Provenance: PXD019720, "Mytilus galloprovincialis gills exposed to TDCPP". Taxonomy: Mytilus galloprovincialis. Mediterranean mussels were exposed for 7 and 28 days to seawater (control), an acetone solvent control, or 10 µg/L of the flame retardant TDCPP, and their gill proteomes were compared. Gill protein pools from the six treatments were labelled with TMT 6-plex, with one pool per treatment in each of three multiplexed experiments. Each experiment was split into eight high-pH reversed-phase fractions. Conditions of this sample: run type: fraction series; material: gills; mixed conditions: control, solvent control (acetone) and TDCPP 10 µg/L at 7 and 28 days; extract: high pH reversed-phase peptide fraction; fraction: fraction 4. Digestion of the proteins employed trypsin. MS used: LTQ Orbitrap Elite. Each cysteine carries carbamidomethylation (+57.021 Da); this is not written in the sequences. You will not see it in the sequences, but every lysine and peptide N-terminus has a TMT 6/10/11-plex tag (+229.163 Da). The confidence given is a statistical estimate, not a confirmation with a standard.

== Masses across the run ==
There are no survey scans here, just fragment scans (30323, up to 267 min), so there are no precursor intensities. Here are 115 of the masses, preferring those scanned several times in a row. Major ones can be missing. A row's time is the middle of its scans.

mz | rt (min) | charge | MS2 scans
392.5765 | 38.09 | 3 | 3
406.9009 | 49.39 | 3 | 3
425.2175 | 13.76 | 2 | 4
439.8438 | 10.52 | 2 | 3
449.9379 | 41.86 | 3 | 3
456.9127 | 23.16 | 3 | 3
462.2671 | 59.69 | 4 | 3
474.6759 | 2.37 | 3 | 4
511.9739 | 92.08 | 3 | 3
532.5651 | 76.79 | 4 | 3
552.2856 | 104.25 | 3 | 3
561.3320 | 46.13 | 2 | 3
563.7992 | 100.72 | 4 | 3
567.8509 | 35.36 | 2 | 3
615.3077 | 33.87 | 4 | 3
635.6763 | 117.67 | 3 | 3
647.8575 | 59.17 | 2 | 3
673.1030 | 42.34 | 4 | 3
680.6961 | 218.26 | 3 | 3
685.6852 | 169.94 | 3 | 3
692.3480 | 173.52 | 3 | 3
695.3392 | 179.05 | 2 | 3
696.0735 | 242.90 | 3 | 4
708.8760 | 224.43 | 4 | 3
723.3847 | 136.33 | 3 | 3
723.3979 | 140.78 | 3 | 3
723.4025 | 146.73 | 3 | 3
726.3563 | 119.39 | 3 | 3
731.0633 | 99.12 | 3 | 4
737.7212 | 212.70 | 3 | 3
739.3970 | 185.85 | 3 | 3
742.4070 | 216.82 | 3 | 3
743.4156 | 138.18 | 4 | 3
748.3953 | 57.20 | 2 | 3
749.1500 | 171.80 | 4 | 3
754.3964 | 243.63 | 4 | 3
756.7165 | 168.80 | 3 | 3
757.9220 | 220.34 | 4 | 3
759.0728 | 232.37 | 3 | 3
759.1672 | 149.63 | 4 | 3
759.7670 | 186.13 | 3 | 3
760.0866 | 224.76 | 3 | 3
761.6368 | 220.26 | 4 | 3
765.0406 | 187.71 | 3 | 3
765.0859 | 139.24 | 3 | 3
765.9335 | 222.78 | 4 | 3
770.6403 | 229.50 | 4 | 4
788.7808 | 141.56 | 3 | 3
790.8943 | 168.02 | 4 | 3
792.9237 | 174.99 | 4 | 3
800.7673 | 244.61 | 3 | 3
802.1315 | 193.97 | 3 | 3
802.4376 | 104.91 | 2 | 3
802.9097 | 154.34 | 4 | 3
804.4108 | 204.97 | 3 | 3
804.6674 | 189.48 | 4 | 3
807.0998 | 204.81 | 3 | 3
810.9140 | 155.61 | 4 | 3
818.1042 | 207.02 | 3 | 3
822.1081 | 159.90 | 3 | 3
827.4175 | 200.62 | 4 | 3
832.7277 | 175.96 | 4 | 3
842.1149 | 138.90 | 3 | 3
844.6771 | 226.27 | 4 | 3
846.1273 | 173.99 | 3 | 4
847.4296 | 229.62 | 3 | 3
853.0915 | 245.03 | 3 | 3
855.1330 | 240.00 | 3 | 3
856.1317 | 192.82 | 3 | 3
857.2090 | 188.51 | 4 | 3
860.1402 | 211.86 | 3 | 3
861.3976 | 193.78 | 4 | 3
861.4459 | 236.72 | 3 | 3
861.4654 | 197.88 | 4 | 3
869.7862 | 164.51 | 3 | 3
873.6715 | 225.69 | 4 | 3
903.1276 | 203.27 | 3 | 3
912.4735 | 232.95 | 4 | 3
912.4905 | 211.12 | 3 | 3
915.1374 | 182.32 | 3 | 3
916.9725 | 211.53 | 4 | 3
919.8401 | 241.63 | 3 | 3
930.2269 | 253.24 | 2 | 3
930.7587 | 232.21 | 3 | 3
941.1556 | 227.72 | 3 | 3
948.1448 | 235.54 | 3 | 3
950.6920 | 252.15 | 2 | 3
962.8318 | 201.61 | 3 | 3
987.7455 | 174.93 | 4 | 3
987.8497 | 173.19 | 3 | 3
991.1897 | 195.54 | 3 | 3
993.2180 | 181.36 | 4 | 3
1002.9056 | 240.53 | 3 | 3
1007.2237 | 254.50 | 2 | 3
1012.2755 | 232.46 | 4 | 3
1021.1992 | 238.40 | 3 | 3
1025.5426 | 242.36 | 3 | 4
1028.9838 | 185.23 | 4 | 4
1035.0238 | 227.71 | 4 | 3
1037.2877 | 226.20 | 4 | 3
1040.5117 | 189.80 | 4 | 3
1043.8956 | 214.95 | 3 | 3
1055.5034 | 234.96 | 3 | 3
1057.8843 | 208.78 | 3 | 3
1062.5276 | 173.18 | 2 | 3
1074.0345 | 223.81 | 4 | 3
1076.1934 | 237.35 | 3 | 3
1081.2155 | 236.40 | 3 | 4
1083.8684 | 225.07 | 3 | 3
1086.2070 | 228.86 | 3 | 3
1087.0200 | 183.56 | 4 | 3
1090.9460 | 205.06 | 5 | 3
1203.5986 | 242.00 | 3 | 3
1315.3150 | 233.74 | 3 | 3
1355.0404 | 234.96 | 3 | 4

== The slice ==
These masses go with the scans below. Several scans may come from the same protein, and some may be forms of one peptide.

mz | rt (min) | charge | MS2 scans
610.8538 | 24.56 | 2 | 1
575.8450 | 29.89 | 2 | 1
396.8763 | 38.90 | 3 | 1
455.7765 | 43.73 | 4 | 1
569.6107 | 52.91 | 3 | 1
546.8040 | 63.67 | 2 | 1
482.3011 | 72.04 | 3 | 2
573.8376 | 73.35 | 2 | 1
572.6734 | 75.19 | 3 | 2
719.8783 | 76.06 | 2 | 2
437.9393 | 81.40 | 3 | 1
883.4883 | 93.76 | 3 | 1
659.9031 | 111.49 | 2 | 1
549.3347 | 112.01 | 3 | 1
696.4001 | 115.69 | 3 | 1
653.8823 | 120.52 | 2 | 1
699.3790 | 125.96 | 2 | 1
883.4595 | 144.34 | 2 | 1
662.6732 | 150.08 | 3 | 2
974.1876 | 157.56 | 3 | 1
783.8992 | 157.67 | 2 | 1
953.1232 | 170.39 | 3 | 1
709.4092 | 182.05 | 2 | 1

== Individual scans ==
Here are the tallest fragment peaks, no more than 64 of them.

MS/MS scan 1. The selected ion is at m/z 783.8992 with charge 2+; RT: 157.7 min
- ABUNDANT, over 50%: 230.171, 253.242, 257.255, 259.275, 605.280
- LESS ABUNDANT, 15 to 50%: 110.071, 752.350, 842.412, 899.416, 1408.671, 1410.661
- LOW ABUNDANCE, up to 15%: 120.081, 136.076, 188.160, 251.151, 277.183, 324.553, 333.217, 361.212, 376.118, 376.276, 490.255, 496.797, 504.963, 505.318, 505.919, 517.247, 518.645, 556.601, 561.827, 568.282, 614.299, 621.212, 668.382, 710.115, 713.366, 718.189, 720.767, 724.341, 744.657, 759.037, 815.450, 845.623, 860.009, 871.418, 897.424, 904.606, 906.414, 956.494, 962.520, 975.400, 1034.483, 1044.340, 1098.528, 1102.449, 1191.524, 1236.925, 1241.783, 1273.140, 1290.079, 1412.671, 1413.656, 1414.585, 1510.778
Annotation: 120.081 = F immonium, 136.076 = Y immonium, 230.171 = intact tag, 333.217 = a1, 361.212 = b1, 376.276 = y1, 490.255 = b2, 505.318 = y2, 605.280 = b3, 668.382 = y3, 752.350 = b4, 815.450 = y4, 871.418 = a5, 899.416 = b5, 962.520 = y5, 1191.524 = b7
Best match: MEDFFYEK
Confidence in the match: very strong

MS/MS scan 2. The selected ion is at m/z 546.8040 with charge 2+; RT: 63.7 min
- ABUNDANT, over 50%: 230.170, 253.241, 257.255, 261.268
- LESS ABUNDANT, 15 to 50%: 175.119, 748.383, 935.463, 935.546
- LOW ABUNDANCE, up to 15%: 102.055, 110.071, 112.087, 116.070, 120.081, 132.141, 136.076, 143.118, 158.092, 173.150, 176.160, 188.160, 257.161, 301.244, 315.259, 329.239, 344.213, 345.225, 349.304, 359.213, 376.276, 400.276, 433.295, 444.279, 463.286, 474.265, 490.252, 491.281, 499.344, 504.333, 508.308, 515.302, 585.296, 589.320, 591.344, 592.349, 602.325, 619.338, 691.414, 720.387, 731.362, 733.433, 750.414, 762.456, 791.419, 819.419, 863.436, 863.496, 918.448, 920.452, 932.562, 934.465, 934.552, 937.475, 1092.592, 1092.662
Annotation: 102.055 = E immonium, 112.087 = R-NH3 immonium, 120.081 = F immonium, 158.092 = y1-NH3, 175.119 = y1, 230.170 = intact tag, 257.161 = y2-NH3, 344.213 = b1, 345.225 = y3, 463.286 = a2, 474.265 = y4, 491.281 = b2, 585.296 = y5-NH3, 591.344 = a3, 602.325 = y5, 619.338 = b3, 720.387 = a4, 731.362 = b4-NH3, 748.383 = b4, 791.419 = a5, 819.419 = b5, 1092.592 = precursor
Best match: NFQEAVR
Confidence in the match: very strong

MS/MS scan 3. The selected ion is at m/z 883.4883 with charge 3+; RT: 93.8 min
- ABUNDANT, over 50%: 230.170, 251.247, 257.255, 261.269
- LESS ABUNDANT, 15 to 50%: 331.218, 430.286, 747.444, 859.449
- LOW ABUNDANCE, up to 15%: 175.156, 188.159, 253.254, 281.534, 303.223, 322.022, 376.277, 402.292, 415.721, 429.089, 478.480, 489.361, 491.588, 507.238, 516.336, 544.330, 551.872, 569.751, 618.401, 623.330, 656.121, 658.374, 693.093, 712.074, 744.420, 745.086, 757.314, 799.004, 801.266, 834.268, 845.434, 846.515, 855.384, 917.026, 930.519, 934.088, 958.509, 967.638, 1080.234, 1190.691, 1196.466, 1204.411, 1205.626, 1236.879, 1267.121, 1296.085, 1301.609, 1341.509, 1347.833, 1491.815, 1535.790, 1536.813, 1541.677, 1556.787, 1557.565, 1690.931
Annotation: 230.170 = intact tag, 303.223 = a1, 331.218 = b1, 376.277 = y1, 402.292 = a2, 430.286 = b2, 489.361 = y2, 516.336 = a3, 544.330 = b3, 618.401 = y3, 658.374 = b4, 747.444 = y4, 846.515 = y5, 859.449 = b6, 930.519 = y15-NH3 2+, 958.509 = b7, 1347.833 = y8, 1690.931 = y13
Best match: TVNNNSVGGGGDSGKVEELK
Confidence in the match: very strong

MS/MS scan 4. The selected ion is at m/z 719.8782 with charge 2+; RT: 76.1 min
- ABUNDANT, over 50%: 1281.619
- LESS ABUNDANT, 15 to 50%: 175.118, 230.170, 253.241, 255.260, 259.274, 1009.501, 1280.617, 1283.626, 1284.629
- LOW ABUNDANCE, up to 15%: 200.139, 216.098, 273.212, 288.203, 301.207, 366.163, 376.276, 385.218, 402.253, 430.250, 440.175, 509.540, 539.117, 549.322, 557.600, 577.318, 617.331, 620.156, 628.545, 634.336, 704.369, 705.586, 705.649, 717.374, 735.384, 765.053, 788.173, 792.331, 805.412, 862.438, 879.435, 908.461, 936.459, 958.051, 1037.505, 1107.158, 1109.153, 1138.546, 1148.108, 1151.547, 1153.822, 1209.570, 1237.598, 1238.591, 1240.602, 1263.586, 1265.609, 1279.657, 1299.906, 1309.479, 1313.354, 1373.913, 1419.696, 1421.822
Annotation: 175.118 = y1, 216.098 = internal GGT, 230.170 = intact tag, 273.212 = a1, 288.203 = y2, 301.207 = b1, 385.218 = y3-NH3, 430.250 = b2, 549.322 = a3, 577.318 = b3, 617.331 = y6, 634.336 = b4, 704.369 = y7, 717.374 = b5-H2O, 735.384 = b5, 805.412 = y8, 862.438 = y9, 879.435 = b7, 908.461 = a8, 936.459 = b8, 1009.501 = y10, 1037.505 = b9, 1138.546 = y11, 1151.547 = b10
Best match: AEFGTSGGTNIR
Confidence in the match: very strong

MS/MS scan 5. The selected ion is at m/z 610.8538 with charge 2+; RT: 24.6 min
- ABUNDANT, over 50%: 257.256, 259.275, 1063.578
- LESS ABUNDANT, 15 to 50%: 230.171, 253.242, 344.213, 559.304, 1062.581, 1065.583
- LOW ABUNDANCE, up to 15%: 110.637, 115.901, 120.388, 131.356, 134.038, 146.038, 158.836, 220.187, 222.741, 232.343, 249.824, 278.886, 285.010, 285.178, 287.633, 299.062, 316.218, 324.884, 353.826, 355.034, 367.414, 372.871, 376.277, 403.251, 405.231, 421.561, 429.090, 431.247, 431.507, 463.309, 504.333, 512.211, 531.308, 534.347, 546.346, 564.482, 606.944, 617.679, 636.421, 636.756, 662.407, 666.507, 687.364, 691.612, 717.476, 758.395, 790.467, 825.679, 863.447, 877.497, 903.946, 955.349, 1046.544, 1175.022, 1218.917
Annotation: 230.171 = intact tag, 316.218 = a1, 344.213 = b1, 376.277 = y1, 403.251 = a2, 431.247 = b2, 463.309 = y2, 531.308 = a3, 534.347 = y3, 559.304 = b3, 662.407 = y4, 687.364 = b4, 758.395 = b5, 790.467 = y5, 877.497 = y6
Best match: NSQQASK
Confidence in the match: very strong

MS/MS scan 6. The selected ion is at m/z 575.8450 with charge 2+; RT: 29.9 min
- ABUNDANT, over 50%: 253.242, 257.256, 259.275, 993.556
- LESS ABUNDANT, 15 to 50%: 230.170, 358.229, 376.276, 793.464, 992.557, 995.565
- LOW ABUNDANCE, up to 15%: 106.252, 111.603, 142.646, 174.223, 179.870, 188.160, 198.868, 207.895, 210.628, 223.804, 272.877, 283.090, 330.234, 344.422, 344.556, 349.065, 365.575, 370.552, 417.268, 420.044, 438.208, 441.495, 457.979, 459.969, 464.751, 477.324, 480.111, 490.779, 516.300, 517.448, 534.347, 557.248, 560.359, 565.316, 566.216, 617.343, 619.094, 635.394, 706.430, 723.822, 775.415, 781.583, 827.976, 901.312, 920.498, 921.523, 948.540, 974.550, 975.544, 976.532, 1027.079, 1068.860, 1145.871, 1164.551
Annotation: 230.170 = intact tag, 330.234 = a1, 358.229 = b1, 376.276 = y1, 417.268 = a2, 477.324 = y2, 516.300 = b3, 534.347 = y3, 617.343 = b4, 635.394 = y4, 706.430 = y5, 775.415 = b6, 793.464 = y6
Best match: QSATGTK
Confidence in the match: very strong

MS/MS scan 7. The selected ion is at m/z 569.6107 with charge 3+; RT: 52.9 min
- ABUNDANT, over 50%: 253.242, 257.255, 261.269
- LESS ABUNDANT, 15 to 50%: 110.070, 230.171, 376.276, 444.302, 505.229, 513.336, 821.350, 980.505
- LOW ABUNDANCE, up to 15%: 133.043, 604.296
Annotation: 110.070 = H immonium, 133.043 = C(cam) immonium, 230.171 = intact tag, 376.276 = y1, 505.229 = b2, 513.336 = y2, 604.296 = b3, 821.350 = b5
Best match: CDVCGVNCHK
Confidence in the match: very strong

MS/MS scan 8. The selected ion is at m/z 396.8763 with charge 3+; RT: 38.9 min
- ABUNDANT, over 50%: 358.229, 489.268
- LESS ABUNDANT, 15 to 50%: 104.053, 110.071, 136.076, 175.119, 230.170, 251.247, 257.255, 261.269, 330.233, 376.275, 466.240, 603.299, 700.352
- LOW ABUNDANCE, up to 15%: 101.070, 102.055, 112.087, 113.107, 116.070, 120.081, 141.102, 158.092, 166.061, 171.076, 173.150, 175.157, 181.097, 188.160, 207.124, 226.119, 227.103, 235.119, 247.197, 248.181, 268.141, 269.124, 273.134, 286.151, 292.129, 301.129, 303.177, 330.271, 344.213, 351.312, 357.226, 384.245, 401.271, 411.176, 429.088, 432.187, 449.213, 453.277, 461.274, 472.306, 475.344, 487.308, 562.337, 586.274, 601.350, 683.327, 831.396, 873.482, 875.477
Annotation: 101.070 = Q immonium, 104.053 = M immonium, 110.071 = H immonium, 112.087 = R-NH3 immonium, 136.076 = Y immonium, 158.092 = y1-NH3, 175.119 = y1, 207.124 = internal PH-CO, 230.170 = intact tag, 235.119 = internal PH, 273.134 = internal HY-CO, 286.151 = y2-NH3, 292.129 = internal YQ, 301.129 = internal HY, 303.177 = y2, 330.233 = a1, 358.229 = b1, 449.213 = y3-NH3, 461.274 = a2, 466.240 = y3, 489.268 = b2, 586.274 = y4-NH3, 603.299 = y4, 683.327 = y5-NH3, 700.352 = y5, 831.396 = y6
Best match: QMPHYQR
Confidence in the match: very strong

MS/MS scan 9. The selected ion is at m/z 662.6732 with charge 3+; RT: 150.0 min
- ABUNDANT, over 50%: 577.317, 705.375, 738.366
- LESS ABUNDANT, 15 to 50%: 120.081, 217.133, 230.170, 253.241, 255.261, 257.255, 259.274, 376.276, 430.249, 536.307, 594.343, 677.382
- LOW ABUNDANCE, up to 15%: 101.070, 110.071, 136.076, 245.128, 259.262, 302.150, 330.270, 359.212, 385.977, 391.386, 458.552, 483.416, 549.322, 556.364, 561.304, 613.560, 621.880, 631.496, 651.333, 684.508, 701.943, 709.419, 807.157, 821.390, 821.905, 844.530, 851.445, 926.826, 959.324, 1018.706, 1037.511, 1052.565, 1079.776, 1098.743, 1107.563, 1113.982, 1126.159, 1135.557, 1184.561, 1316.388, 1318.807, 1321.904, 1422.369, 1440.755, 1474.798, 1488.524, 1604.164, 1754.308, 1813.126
Annotation: 101.070 = Q immonium, 120.081 = F immonium, 217.133 = internal PF-CO, 230.170 = intact tag, 245.128 = internal PF, 302.150 = internal PFG, 359.212 = b1, 376.276 = y1, 430.249 = b2, 536.307 = y2, 549.322 = a3, 577.317 = b3, 651.333 = y3, 677.382 = a4, 705.375 = b4, 738.366 = y4, 851.445 = y5, 1037.511 = y7, 1107.563 = a8, 1135.557 = b8
Best match: EAFQPFGEISDCK
Confidence in the match: very strong

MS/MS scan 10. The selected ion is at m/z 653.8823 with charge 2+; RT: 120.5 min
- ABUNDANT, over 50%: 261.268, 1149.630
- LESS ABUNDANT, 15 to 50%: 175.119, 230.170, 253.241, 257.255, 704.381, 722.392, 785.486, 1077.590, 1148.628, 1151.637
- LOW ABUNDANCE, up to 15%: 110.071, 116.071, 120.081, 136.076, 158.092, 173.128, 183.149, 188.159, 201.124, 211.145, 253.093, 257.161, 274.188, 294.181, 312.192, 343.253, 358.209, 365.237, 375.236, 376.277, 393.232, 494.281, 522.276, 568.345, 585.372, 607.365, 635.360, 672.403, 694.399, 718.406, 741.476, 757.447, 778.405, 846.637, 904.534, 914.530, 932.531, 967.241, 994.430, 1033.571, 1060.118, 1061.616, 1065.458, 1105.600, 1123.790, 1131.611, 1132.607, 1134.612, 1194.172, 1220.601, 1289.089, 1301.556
Annotation: 136.076 = Y immonium, 158.092 = y1-NH3, 175.119 = y1, 230.170 = intact tag, 257.161 = y2-NH3, 274.188 = y2, 294.181 = internal PIT-H2O, 312.192 = internal PIT, 358.209 = y3-NH3, 365.237 = a1, 375.236 = y3, 393.232 = b1, 494.281 = a2, 522.276 = b2, 568.345 = y5-NH3, 585.372 = y5, 607.365 = a3, 635.360 = b3, 672.403 = y6, 694.399 = a4, 704.381 = b4-H2O, 722.392 = b4, 785.486 = y7, 904.534 = a6, 914.530 = y8, 932.531 = b6, 1033.571 = b7
Best match: YELSPITVR
Confidence in the match: very strong

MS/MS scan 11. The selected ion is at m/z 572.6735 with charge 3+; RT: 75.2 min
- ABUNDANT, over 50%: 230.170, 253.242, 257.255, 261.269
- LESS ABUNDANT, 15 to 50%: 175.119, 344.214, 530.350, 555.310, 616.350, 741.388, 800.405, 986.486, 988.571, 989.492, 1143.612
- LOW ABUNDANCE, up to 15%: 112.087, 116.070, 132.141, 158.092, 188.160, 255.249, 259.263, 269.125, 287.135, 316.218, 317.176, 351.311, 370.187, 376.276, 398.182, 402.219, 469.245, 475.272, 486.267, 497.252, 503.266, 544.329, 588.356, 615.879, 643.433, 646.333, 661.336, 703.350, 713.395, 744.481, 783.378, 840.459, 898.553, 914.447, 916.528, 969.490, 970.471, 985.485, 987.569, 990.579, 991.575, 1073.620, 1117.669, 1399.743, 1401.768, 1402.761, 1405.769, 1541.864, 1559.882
Annotation: 112.087 = R-NH3 immonium, 158.092 = y1-NH3, 175.119 = y1, 230.170 = intact tag, 469.245 = y4-NH3, 486.267 = y4, 615.879 = b7 2+, 661.336 = b4, 1117.669 = b6
Best match: SQTDKVIPVDR
Confidence in the match: strong

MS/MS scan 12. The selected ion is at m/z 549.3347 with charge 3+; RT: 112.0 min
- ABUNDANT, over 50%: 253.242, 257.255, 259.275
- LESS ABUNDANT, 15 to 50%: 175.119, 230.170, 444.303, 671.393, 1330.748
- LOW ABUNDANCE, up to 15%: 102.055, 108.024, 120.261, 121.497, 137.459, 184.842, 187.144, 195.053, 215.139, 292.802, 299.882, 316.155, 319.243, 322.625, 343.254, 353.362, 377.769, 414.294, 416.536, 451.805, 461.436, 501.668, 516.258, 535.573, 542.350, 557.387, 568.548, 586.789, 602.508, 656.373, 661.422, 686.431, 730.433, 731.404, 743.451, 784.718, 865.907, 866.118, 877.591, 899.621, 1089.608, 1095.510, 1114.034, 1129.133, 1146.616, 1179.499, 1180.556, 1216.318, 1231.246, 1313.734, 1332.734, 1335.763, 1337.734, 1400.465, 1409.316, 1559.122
Annotation: 102.055 = E immonium, 175.119 = y1, 230.170 = intact tag, 343.254 = b1, 444.303 = b2, 557.387 = b3, 661.422 = y3, 686.431 = b4, 743.451 = b5, 1089.608 = y7
Best match: LTIEGLEKER
Confidence in the match: strong

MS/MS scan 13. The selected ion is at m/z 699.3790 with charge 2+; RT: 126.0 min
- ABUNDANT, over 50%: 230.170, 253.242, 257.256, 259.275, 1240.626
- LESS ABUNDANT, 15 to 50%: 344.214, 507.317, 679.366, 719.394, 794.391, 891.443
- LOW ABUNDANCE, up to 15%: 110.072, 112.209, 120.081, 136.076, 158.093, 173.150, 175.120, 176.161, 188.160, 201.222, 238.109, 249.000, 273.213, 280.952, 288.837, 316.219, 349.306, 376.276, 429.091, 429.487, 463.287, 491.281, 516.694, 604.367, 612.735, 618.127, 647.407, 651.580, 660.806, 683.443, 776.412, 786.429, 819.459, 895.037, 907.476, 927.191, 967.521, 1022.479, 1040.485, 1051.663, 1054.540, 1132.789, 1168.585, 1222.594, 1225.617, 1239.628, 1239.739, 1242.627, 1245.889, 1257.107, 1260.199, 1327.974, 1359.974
Annotation: 120.081 = F immonium, 230.170 = intact tag, 316.219 = a1, 344.214 = b1, 376.276 = y1, 463.287 = a2, 491.281 = b2, 507.317 = y2, 604.367 = b3, 679.366 = y4, 719.394 = b4, 776.412 = b5, 794.391 = y5, 891.443 = b6, 907.476 = y6, 1022.479 = b7, 1054.540 = y7
Best match: NFLDGDMK
Confidence in the match: very strong

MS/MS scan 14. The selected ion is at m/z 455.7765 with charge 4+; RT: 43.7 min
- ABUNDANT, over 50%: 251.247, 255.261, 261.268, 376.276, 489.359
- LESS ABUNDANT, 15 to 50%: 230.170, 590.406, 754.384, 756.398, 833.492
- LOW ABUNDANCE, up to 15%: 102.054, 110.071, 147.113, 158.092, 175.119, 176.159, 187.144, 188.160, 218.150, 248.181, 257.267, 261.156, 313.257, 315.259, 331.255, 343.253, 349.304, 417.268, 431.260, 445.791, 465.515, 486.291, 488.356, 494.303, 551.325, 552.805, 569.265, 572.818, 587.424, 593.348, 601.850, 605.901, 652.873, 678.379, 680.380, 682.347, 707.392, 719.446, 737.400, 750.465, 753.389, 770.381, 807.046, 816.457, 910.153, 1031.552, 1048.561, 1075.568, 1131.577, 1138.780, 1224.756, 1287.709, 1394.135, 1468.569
Annotation: 102.054 = E immonium, 230.170 = intact tag, 376.276 = y1, 489.359 = y2, 494.303 = b4 2+, 551.325 = b5 2+, 587.424 = b1, 590.406 = y3, 719.446 = y4, 833.492 = y5
Best match: KREDNETLK
Confidence in the match: strong

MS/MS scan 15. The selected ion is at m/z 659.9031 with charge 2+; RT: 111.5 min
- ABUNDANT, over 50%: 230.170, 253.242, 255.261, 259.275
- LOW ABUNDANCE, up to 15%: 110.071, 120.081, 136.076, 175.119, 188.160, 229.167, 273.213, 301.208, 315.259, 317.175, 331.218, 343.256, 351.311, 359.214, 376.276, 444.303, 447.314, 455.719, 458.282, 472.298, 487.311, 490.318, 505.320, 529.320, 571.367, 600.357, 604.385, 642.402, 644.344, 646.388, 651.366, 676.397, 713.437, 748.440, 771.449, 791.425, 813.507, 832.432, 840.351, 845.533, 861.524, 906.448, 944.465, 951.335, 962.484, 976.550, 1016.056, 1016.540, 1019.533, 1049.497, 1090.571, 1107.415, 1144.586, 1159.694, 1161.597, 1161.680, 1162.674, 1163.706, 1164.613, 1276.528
Annotation: 230.170 = intact tag, 315.259 = a1, 343.256 = b1, 376.276 = y1, 447.314 = y2, 458.282 = b2, 571.367 = b3, 642.402 = b4, 748.440 = y5, 771.449 = b5, 861.524 = y6, 976.550 = y7
Best match: LDIAETAK
Confidence in the match: strong

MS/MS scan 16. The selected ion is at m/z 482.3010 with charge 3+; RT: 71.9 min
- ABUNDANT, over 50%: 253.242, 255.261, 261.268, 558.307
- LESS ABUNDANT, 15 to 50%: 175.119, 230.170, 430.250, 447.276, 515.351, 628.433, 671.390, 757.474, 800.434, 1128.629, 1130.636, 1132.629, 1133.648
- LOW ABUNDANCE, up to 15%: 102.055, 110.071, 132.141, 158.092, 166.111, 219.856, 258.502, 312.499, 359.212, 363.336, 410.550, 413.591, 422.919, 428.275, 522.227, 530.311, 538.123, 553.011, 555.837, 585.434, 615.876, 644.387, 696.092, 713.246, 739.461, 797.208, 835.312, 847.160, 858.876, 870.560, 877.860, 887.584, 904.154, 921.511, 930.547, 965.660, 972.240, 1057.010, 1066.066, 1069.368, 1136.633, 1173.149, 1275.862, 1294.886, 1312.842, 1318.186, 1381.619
Annotation: 102.055 = E immonium, 158.092 = y1-NH3, 175.119 = y1, 230.170 = intact tag, 359.212 = b1, 430.250 = b2, 515.351 = y2-NH3, 530.311 = a3, 558.307 = b3, 628.433 = y3-NH3, 671.390 = b4, 757.474 = y4-NH3, 800.434 = b5, 870.560 = y5-NH3, 887.584 = y5
Best match: EAQIELKR
Confidence in the match: very strong

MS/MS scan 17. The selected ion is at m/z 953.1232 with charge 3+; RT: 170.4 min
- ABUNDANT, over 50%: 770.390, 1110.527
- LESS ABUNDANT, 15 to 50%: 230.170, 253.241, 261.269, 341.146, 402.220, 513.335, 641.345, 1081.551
Annotation: 230.170 = intact tag, 341.146 = internal PGAD, 402.220 = b2, 513.335 = y2, 641.345 = b5, 770.390 = b6, 1081.551 = y6, 1110.527 = b10
Best match: GDPAAEPGADPYCFVEFYEHK
Confidence in the match: strong

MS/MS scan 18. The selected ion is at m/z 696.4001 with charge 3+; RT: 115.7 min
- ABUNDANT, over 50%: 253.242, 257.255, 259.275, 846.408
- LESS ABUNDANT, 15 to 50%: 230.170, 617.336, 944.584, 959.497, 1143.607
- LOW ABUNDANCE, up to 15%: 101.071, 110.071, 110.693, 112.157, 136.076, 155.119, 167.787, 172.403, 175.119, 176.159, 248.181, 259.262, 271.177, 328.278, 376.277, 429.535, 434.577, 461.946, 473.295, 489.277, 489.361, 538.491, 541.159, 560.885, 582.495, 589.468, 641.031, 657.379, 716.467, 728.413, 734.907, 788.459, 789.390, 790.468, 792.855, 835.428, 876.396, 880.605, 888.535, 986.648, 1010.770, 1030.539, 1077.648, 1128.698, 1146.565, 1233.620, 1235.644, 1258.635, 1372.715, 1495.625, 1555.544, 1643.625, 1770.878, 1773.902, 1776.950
Annotation: 101.071 = Q immonium, 175.119 = y1, 230.170 = intact tag, 271.177 = y2-NH3, 489.277 = y5, 617.336 = y6, 716.467 = b2, 789.390 = y8, 846.408 = y9, 944.584 = b4, 959.497 = y10, 1030.539 = y11, 1128.698 = b6, 1143.607 = y12, 1258.635 = y13
Best match: KEIDLAIGGDQGGSIR
Confidence in the match: very strong

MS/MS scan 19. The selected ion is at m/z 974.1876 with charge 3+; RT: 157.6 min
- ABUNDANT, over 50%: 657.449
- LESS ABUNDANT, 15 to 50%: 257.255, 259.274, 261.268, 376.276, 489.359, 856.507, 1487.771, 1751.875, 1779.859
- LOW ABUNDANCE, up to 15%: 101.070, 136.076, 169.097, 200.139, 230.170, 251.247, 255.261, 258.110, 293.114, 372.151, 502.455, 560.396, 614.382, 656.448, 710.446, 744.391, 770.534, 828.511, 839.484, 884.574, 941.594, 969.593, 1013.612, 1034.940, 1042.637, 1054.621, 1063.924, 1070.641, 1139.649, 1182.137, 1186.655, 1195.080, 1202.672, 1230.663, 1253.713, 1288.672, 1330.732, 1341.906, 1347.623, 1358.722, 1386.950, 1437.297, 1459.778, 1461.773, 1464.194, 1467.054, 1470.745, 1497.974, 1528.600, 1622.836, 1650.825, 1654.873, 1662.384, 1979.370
Annotation: 101.070 = Q immonium, 136.076 = Y immonium, 169.097 = internal PA, 230.170 = intact tag, 258.110 = internal QE, 293.114 = internal EY, 372.151 = internal QEN, 376.276 = y1, 489.359 = y2, 560.396 = y3, 614.382 = b3, 657.449 = y4, 710.446 = b4-NH3, 744.391 = b10 2+, 770.534 = y5, 828.511 = a5, 839.484 = b5-NH3, 856.507 = b5, 884.574 = y6, 941.594 = a6, 969.593 = b6, 1013.612 = y7, 1042.637 = a7, 1070.641 = b7, 1202.672 = a8, 1230.663 = b8, 1330.732 = a9, 1358.722 = b9, 1459.778 = a10, 1470.745 = b10-NH3, 1487.771 = b10, 1622.836 = a11, 1650.825 = b11, 1751.875 = a12, 1779.859 = b12
Best match: LRDIEITCQEYEQENLPALK
Confidence in the match: very strong

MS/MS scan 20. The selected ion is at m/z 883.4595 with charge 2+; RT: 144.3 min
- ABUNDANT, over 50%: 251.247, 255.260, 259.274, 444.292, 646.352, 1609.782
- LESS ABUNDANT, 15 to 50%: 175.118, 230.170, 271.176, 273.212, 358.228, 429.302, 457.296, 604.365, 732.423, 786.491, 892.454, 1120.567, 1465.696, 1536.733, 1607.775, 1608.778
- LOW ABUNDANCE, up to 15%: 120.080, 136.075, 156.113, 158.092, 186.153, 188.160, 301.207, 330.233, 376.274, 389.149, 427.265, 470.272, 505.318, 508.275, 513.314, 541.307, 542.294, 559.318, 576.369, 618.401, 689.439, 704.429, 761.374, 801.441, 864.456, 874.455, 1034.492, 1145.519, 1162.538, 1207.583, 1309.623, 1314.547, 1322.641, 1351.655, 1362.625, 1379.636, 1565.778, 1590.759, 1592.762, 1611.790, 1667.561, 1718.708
Annotation: 120.080 = F immonium, 158.092 = y1-NH3, 175.118 = y1, 230.170 = intact tag, 271.176 = y2-NH3, 273.212 = a1, 301.207 = b1, 330.233 = a2, 358.228 = b2, 389.149 = internal CID, 427.265 = y4-NH3, 429.302 = a3, 444.292 = y4, 457.296 = b3, 542.294 = y5-NH3, 559.318 = y5, 576.369 = a4, 604.365 = b4, 646.352 = y6, 704.429 = a5, 732.423 = b5, 761.374 = y7, 864.456 = a6, 874.455 = y8, 892.454 = b6, 1034.492 = y9, 1120.567 = b8, 1145.519 = y10-NH3, 1162.538 = y10, 1207.583 = b9, 1309.623 = y11, 1351.655 = a11, 1362.625 = b11-NH3, 1379.636 = b11, 1465.696 = y13
Best match: AGVFQCIDSN[Deamidated]GVIR
Confidence in the match: very strong

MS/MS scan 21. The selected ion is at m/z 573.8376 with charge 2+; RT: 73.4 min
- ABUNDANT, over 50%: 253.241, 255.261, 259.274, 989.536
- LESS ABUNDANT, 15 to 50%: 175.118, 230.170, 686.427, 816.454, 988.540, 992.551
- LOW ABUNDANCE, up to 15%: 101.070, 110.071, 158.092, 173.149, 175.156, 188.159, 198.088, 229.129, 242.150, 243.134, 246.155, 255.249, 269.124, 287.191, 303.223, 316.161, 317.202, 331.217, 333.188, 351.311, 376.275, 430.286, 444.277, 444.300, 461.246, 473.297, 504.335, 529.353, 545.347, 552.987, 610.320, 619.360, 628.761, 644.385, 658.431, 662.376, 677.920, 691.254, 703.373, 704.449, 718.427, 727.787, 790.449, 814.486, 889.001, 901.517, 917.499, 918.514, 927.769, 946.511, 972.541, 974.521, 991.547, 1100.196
Annotation: 101.070 = Q immonium, 158.092 = y1-NH3, 175.118 = y1, 229.129 = y2-NH3, 230.170 = intact tag, 246.155 = y2, 303.223 = a1, 316.161 = y3-NH3, 331.217 = b1, 333.188 = y3, 444.300 = b2, 461.246 = y4, 545.347 = a3, 658.431 = a4, 686.427 = b4, 703.373 = y6, 814.486 = b5, 816.454 = y7, 901.517 = b6
Best match: TLEIQSAR
Confidence in the match: very strong

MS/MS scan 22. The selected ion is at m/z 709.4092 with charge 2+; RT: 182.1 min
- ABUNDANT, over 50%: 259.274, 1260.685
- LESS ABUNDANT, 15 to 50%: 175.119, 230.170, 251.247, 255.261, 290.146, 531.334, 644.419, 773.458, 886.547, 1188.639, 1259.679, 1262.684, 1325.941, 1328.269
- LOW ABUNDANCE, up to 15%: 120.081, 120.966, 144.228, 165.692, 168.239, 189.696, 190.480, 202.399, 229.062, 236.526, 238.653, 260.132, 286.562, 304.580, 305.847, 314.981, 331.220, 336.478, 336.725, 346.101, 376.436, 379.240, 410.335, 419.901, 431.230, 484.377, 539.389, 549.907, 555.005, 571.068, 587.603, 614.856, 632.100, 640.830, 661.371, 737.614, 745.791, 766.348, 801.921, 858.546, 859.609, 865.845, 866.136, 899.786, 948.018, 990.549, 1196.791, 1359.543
Annotation: 175.119 = y1, 230.170 = intact tag, 290.146 = y2, 331.220 = b1, 531.334 = b3, 644.419 = b4, 773.458 = b5, 858.546 = a6, 886.547 = b6
Best match: TSLLELIEDR
Confidence in the match: very strong

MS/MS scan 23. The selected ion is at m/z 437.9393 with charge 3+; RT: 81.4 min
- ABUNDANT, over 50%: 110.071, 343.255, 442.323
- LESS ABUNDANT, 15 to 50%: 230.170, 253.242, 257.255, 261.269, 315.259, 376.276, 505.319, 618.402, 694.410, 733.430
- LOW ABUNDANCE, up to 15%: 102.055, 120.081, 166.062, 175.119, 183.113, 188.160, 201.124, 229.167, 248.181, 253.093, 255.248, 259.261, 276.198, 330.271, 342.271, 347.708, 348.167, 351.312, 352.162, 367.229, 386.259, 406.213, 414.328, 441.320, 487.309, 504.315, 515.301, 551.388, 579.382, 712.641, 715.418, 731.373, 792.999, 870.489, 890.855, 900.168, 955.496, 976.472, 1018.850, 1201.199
Annotation: 102.055 = E immonium, 110.071 = H immonium, 230.170 = intact tag, 253.093 = internal HD, 315.259 = a1, 343.255 = b1, 347.708 = b4 2+, 352.162 = internal VHD, 376.276 = y1, 414.328 = a2, 442.323 = b2, 487.309 = y2-H2O, 505.319 = y2, 551.388 = a3, 579.382 = b3, 618.402 = y3, 694.410 = b4, 715.418 = y4-H2O, 733.430 = y4, 870.489 = y5
Best match: LVHDIEK
Confidence in the match: very strong

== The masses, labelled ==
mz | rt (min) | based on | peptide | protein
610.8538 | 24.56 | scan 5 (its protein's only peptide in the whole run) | NSQQASK | MICOS complex subunit MIC13 (A0A409V7G5) (rests on one peptide)
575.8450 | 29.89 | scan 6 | QSATGTK | 6-phosphofructokinase (A0A8B6H991)
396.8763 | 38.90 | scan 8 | QMPHYQR | Trichohyalin-plectin-homology domain-containing protein (A0A8B6CA14)
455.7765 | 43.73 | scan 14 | KREDNETLK | Trichohyalin-plectin-homology domain-containing protein (A0A8B6CA14)
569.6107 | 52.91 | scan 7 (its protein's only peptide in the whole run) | CDVCGVNCHK | protein kinase C (A0A8B6HM84) (rests on one peptide)
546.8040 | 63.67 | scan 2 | NFQEAVR | 6-phosphofructokinase (A0A8B6H991)
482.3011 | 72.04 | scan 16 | EAQIELKR | Trichohyalin-plectin-homology domain-containing protein (A0A8B6CA14)
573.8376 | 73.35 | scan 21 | TLEIQSAR | Uncharacterized protein (A0A8B6GID5)
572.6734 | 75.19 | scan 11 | SQTDKVIPVDR | Microtubule-associated protein RP/EB family member 1 (A0A8B6D1I6)
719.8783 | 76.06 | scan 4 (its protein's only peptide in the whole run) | AEFGTSGGTNIR | Uncharacterized protein (A0A8B6FB62) (rests on one peptide)
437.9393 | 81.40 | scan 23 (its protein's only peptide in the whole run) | LVHDIEK | Dynein axonemal assembly factor 10 (A0A8B6D802) (rests on one peptide)
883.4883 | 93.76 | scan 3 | TVNNNSVGGGGDSGKVEELK | Microtubule-associated protein RP/EB family member 1 (A0A8B6D1I6)
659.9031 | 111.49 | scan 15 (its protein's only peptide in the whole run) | LDIAETAK | Basal body-orientation factor 1 (A0A8B6CBQ6) (rests on one peptide)
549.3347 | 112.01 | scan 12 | LTIEGLEKER | Microtubule-associated protein RP/EB family member 1 (A0A8B6D1I6)
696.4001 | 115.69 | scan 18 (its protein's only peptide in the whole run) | KEIDLAIGGDQGGSIR | Amidase (A0A8B6FM78) (rests on one peptide)
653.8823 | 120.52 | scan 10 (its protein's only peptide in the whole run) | YELSPITVR | Endoplasmic reticulum-Golgi intermediate compartment protein 1 (A0A8B6EDP9) (rests on one peptide)
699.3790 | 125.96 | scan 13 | NFLDGDMK | Endophilin-B (A0A8B6EMN7)
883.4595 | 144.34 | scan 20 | AGVFQCIDSN[Deamidated]GVIR | Mitochondrial cytochrome c oxidase subunit VIc/VIIs domain-containing protein (A0A8B6G918)
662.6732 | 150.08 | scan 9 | EAFQPFGEISDCK | Nucleolysin TIA-1/TIAR (A0A8B6E3L4)
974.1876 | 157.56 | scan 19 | LRDIEITCQEYEQENLPALK | Microtubule-associated protein RP/EB family member 1 (A0A8B6D1I6)
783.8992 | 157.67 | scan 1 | MEDFFYEK | Endophilin-B (A0A8B6EMN7)
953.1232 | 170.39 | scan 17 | GDPAAEPGADPYCFVEFYEHK | Nucleolysin TIA-1/TIAR (A0A8B6E3L4)
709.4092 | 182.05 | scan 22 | TSLLELIEDR | Uncharacterized protein (A0A8B6GID5)

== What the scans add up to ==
- Scans 1 and 13: 2 peptides of Endophilin-B (MGAL_10B062503, A0A8B6EMN7). These scans cover residues 9-16 and 83-90 of its 287 residues.
- Scans 2 and 6: 2 peptides of 6-phosphofructokinase (MGAL_10B043406, A0A8B6H991). These scans cover residues 51-57 and 259-265 of its 436 residues.
- Scans 3, 11, 12 and 19: 4 peptides of Microtubule-associated protein RP/EB family member 1 (MGAL_10B003077, A0A8B6D1I6). These scans cover residues 85-95, 178-197, 205-214 and 221-240 of its 270 residues.
- Scans 8, 14 and 16: 3 peptides of Trichohyalin-plectin-homology domain-containing protein (MGAL_10B032297, A0A8B6CA14). These scans cover residues 160-167, 419-427 and 522-528 of its 552 residues.
- Scans 9 and 17: 2 peptides of Nucleolysin TIA-1/TIAR (MGAL_10B070940, A0A8B6E3L4). These scans cover residues 50-70 and 127-139 of its 433 residues.
- Scans 21 and 22: 2 peptides of Uncharacterized protein (MGAL_10B014108, A0A8B6GID5). These scans cover residues 15-24 and 78-85 of its 187 residues.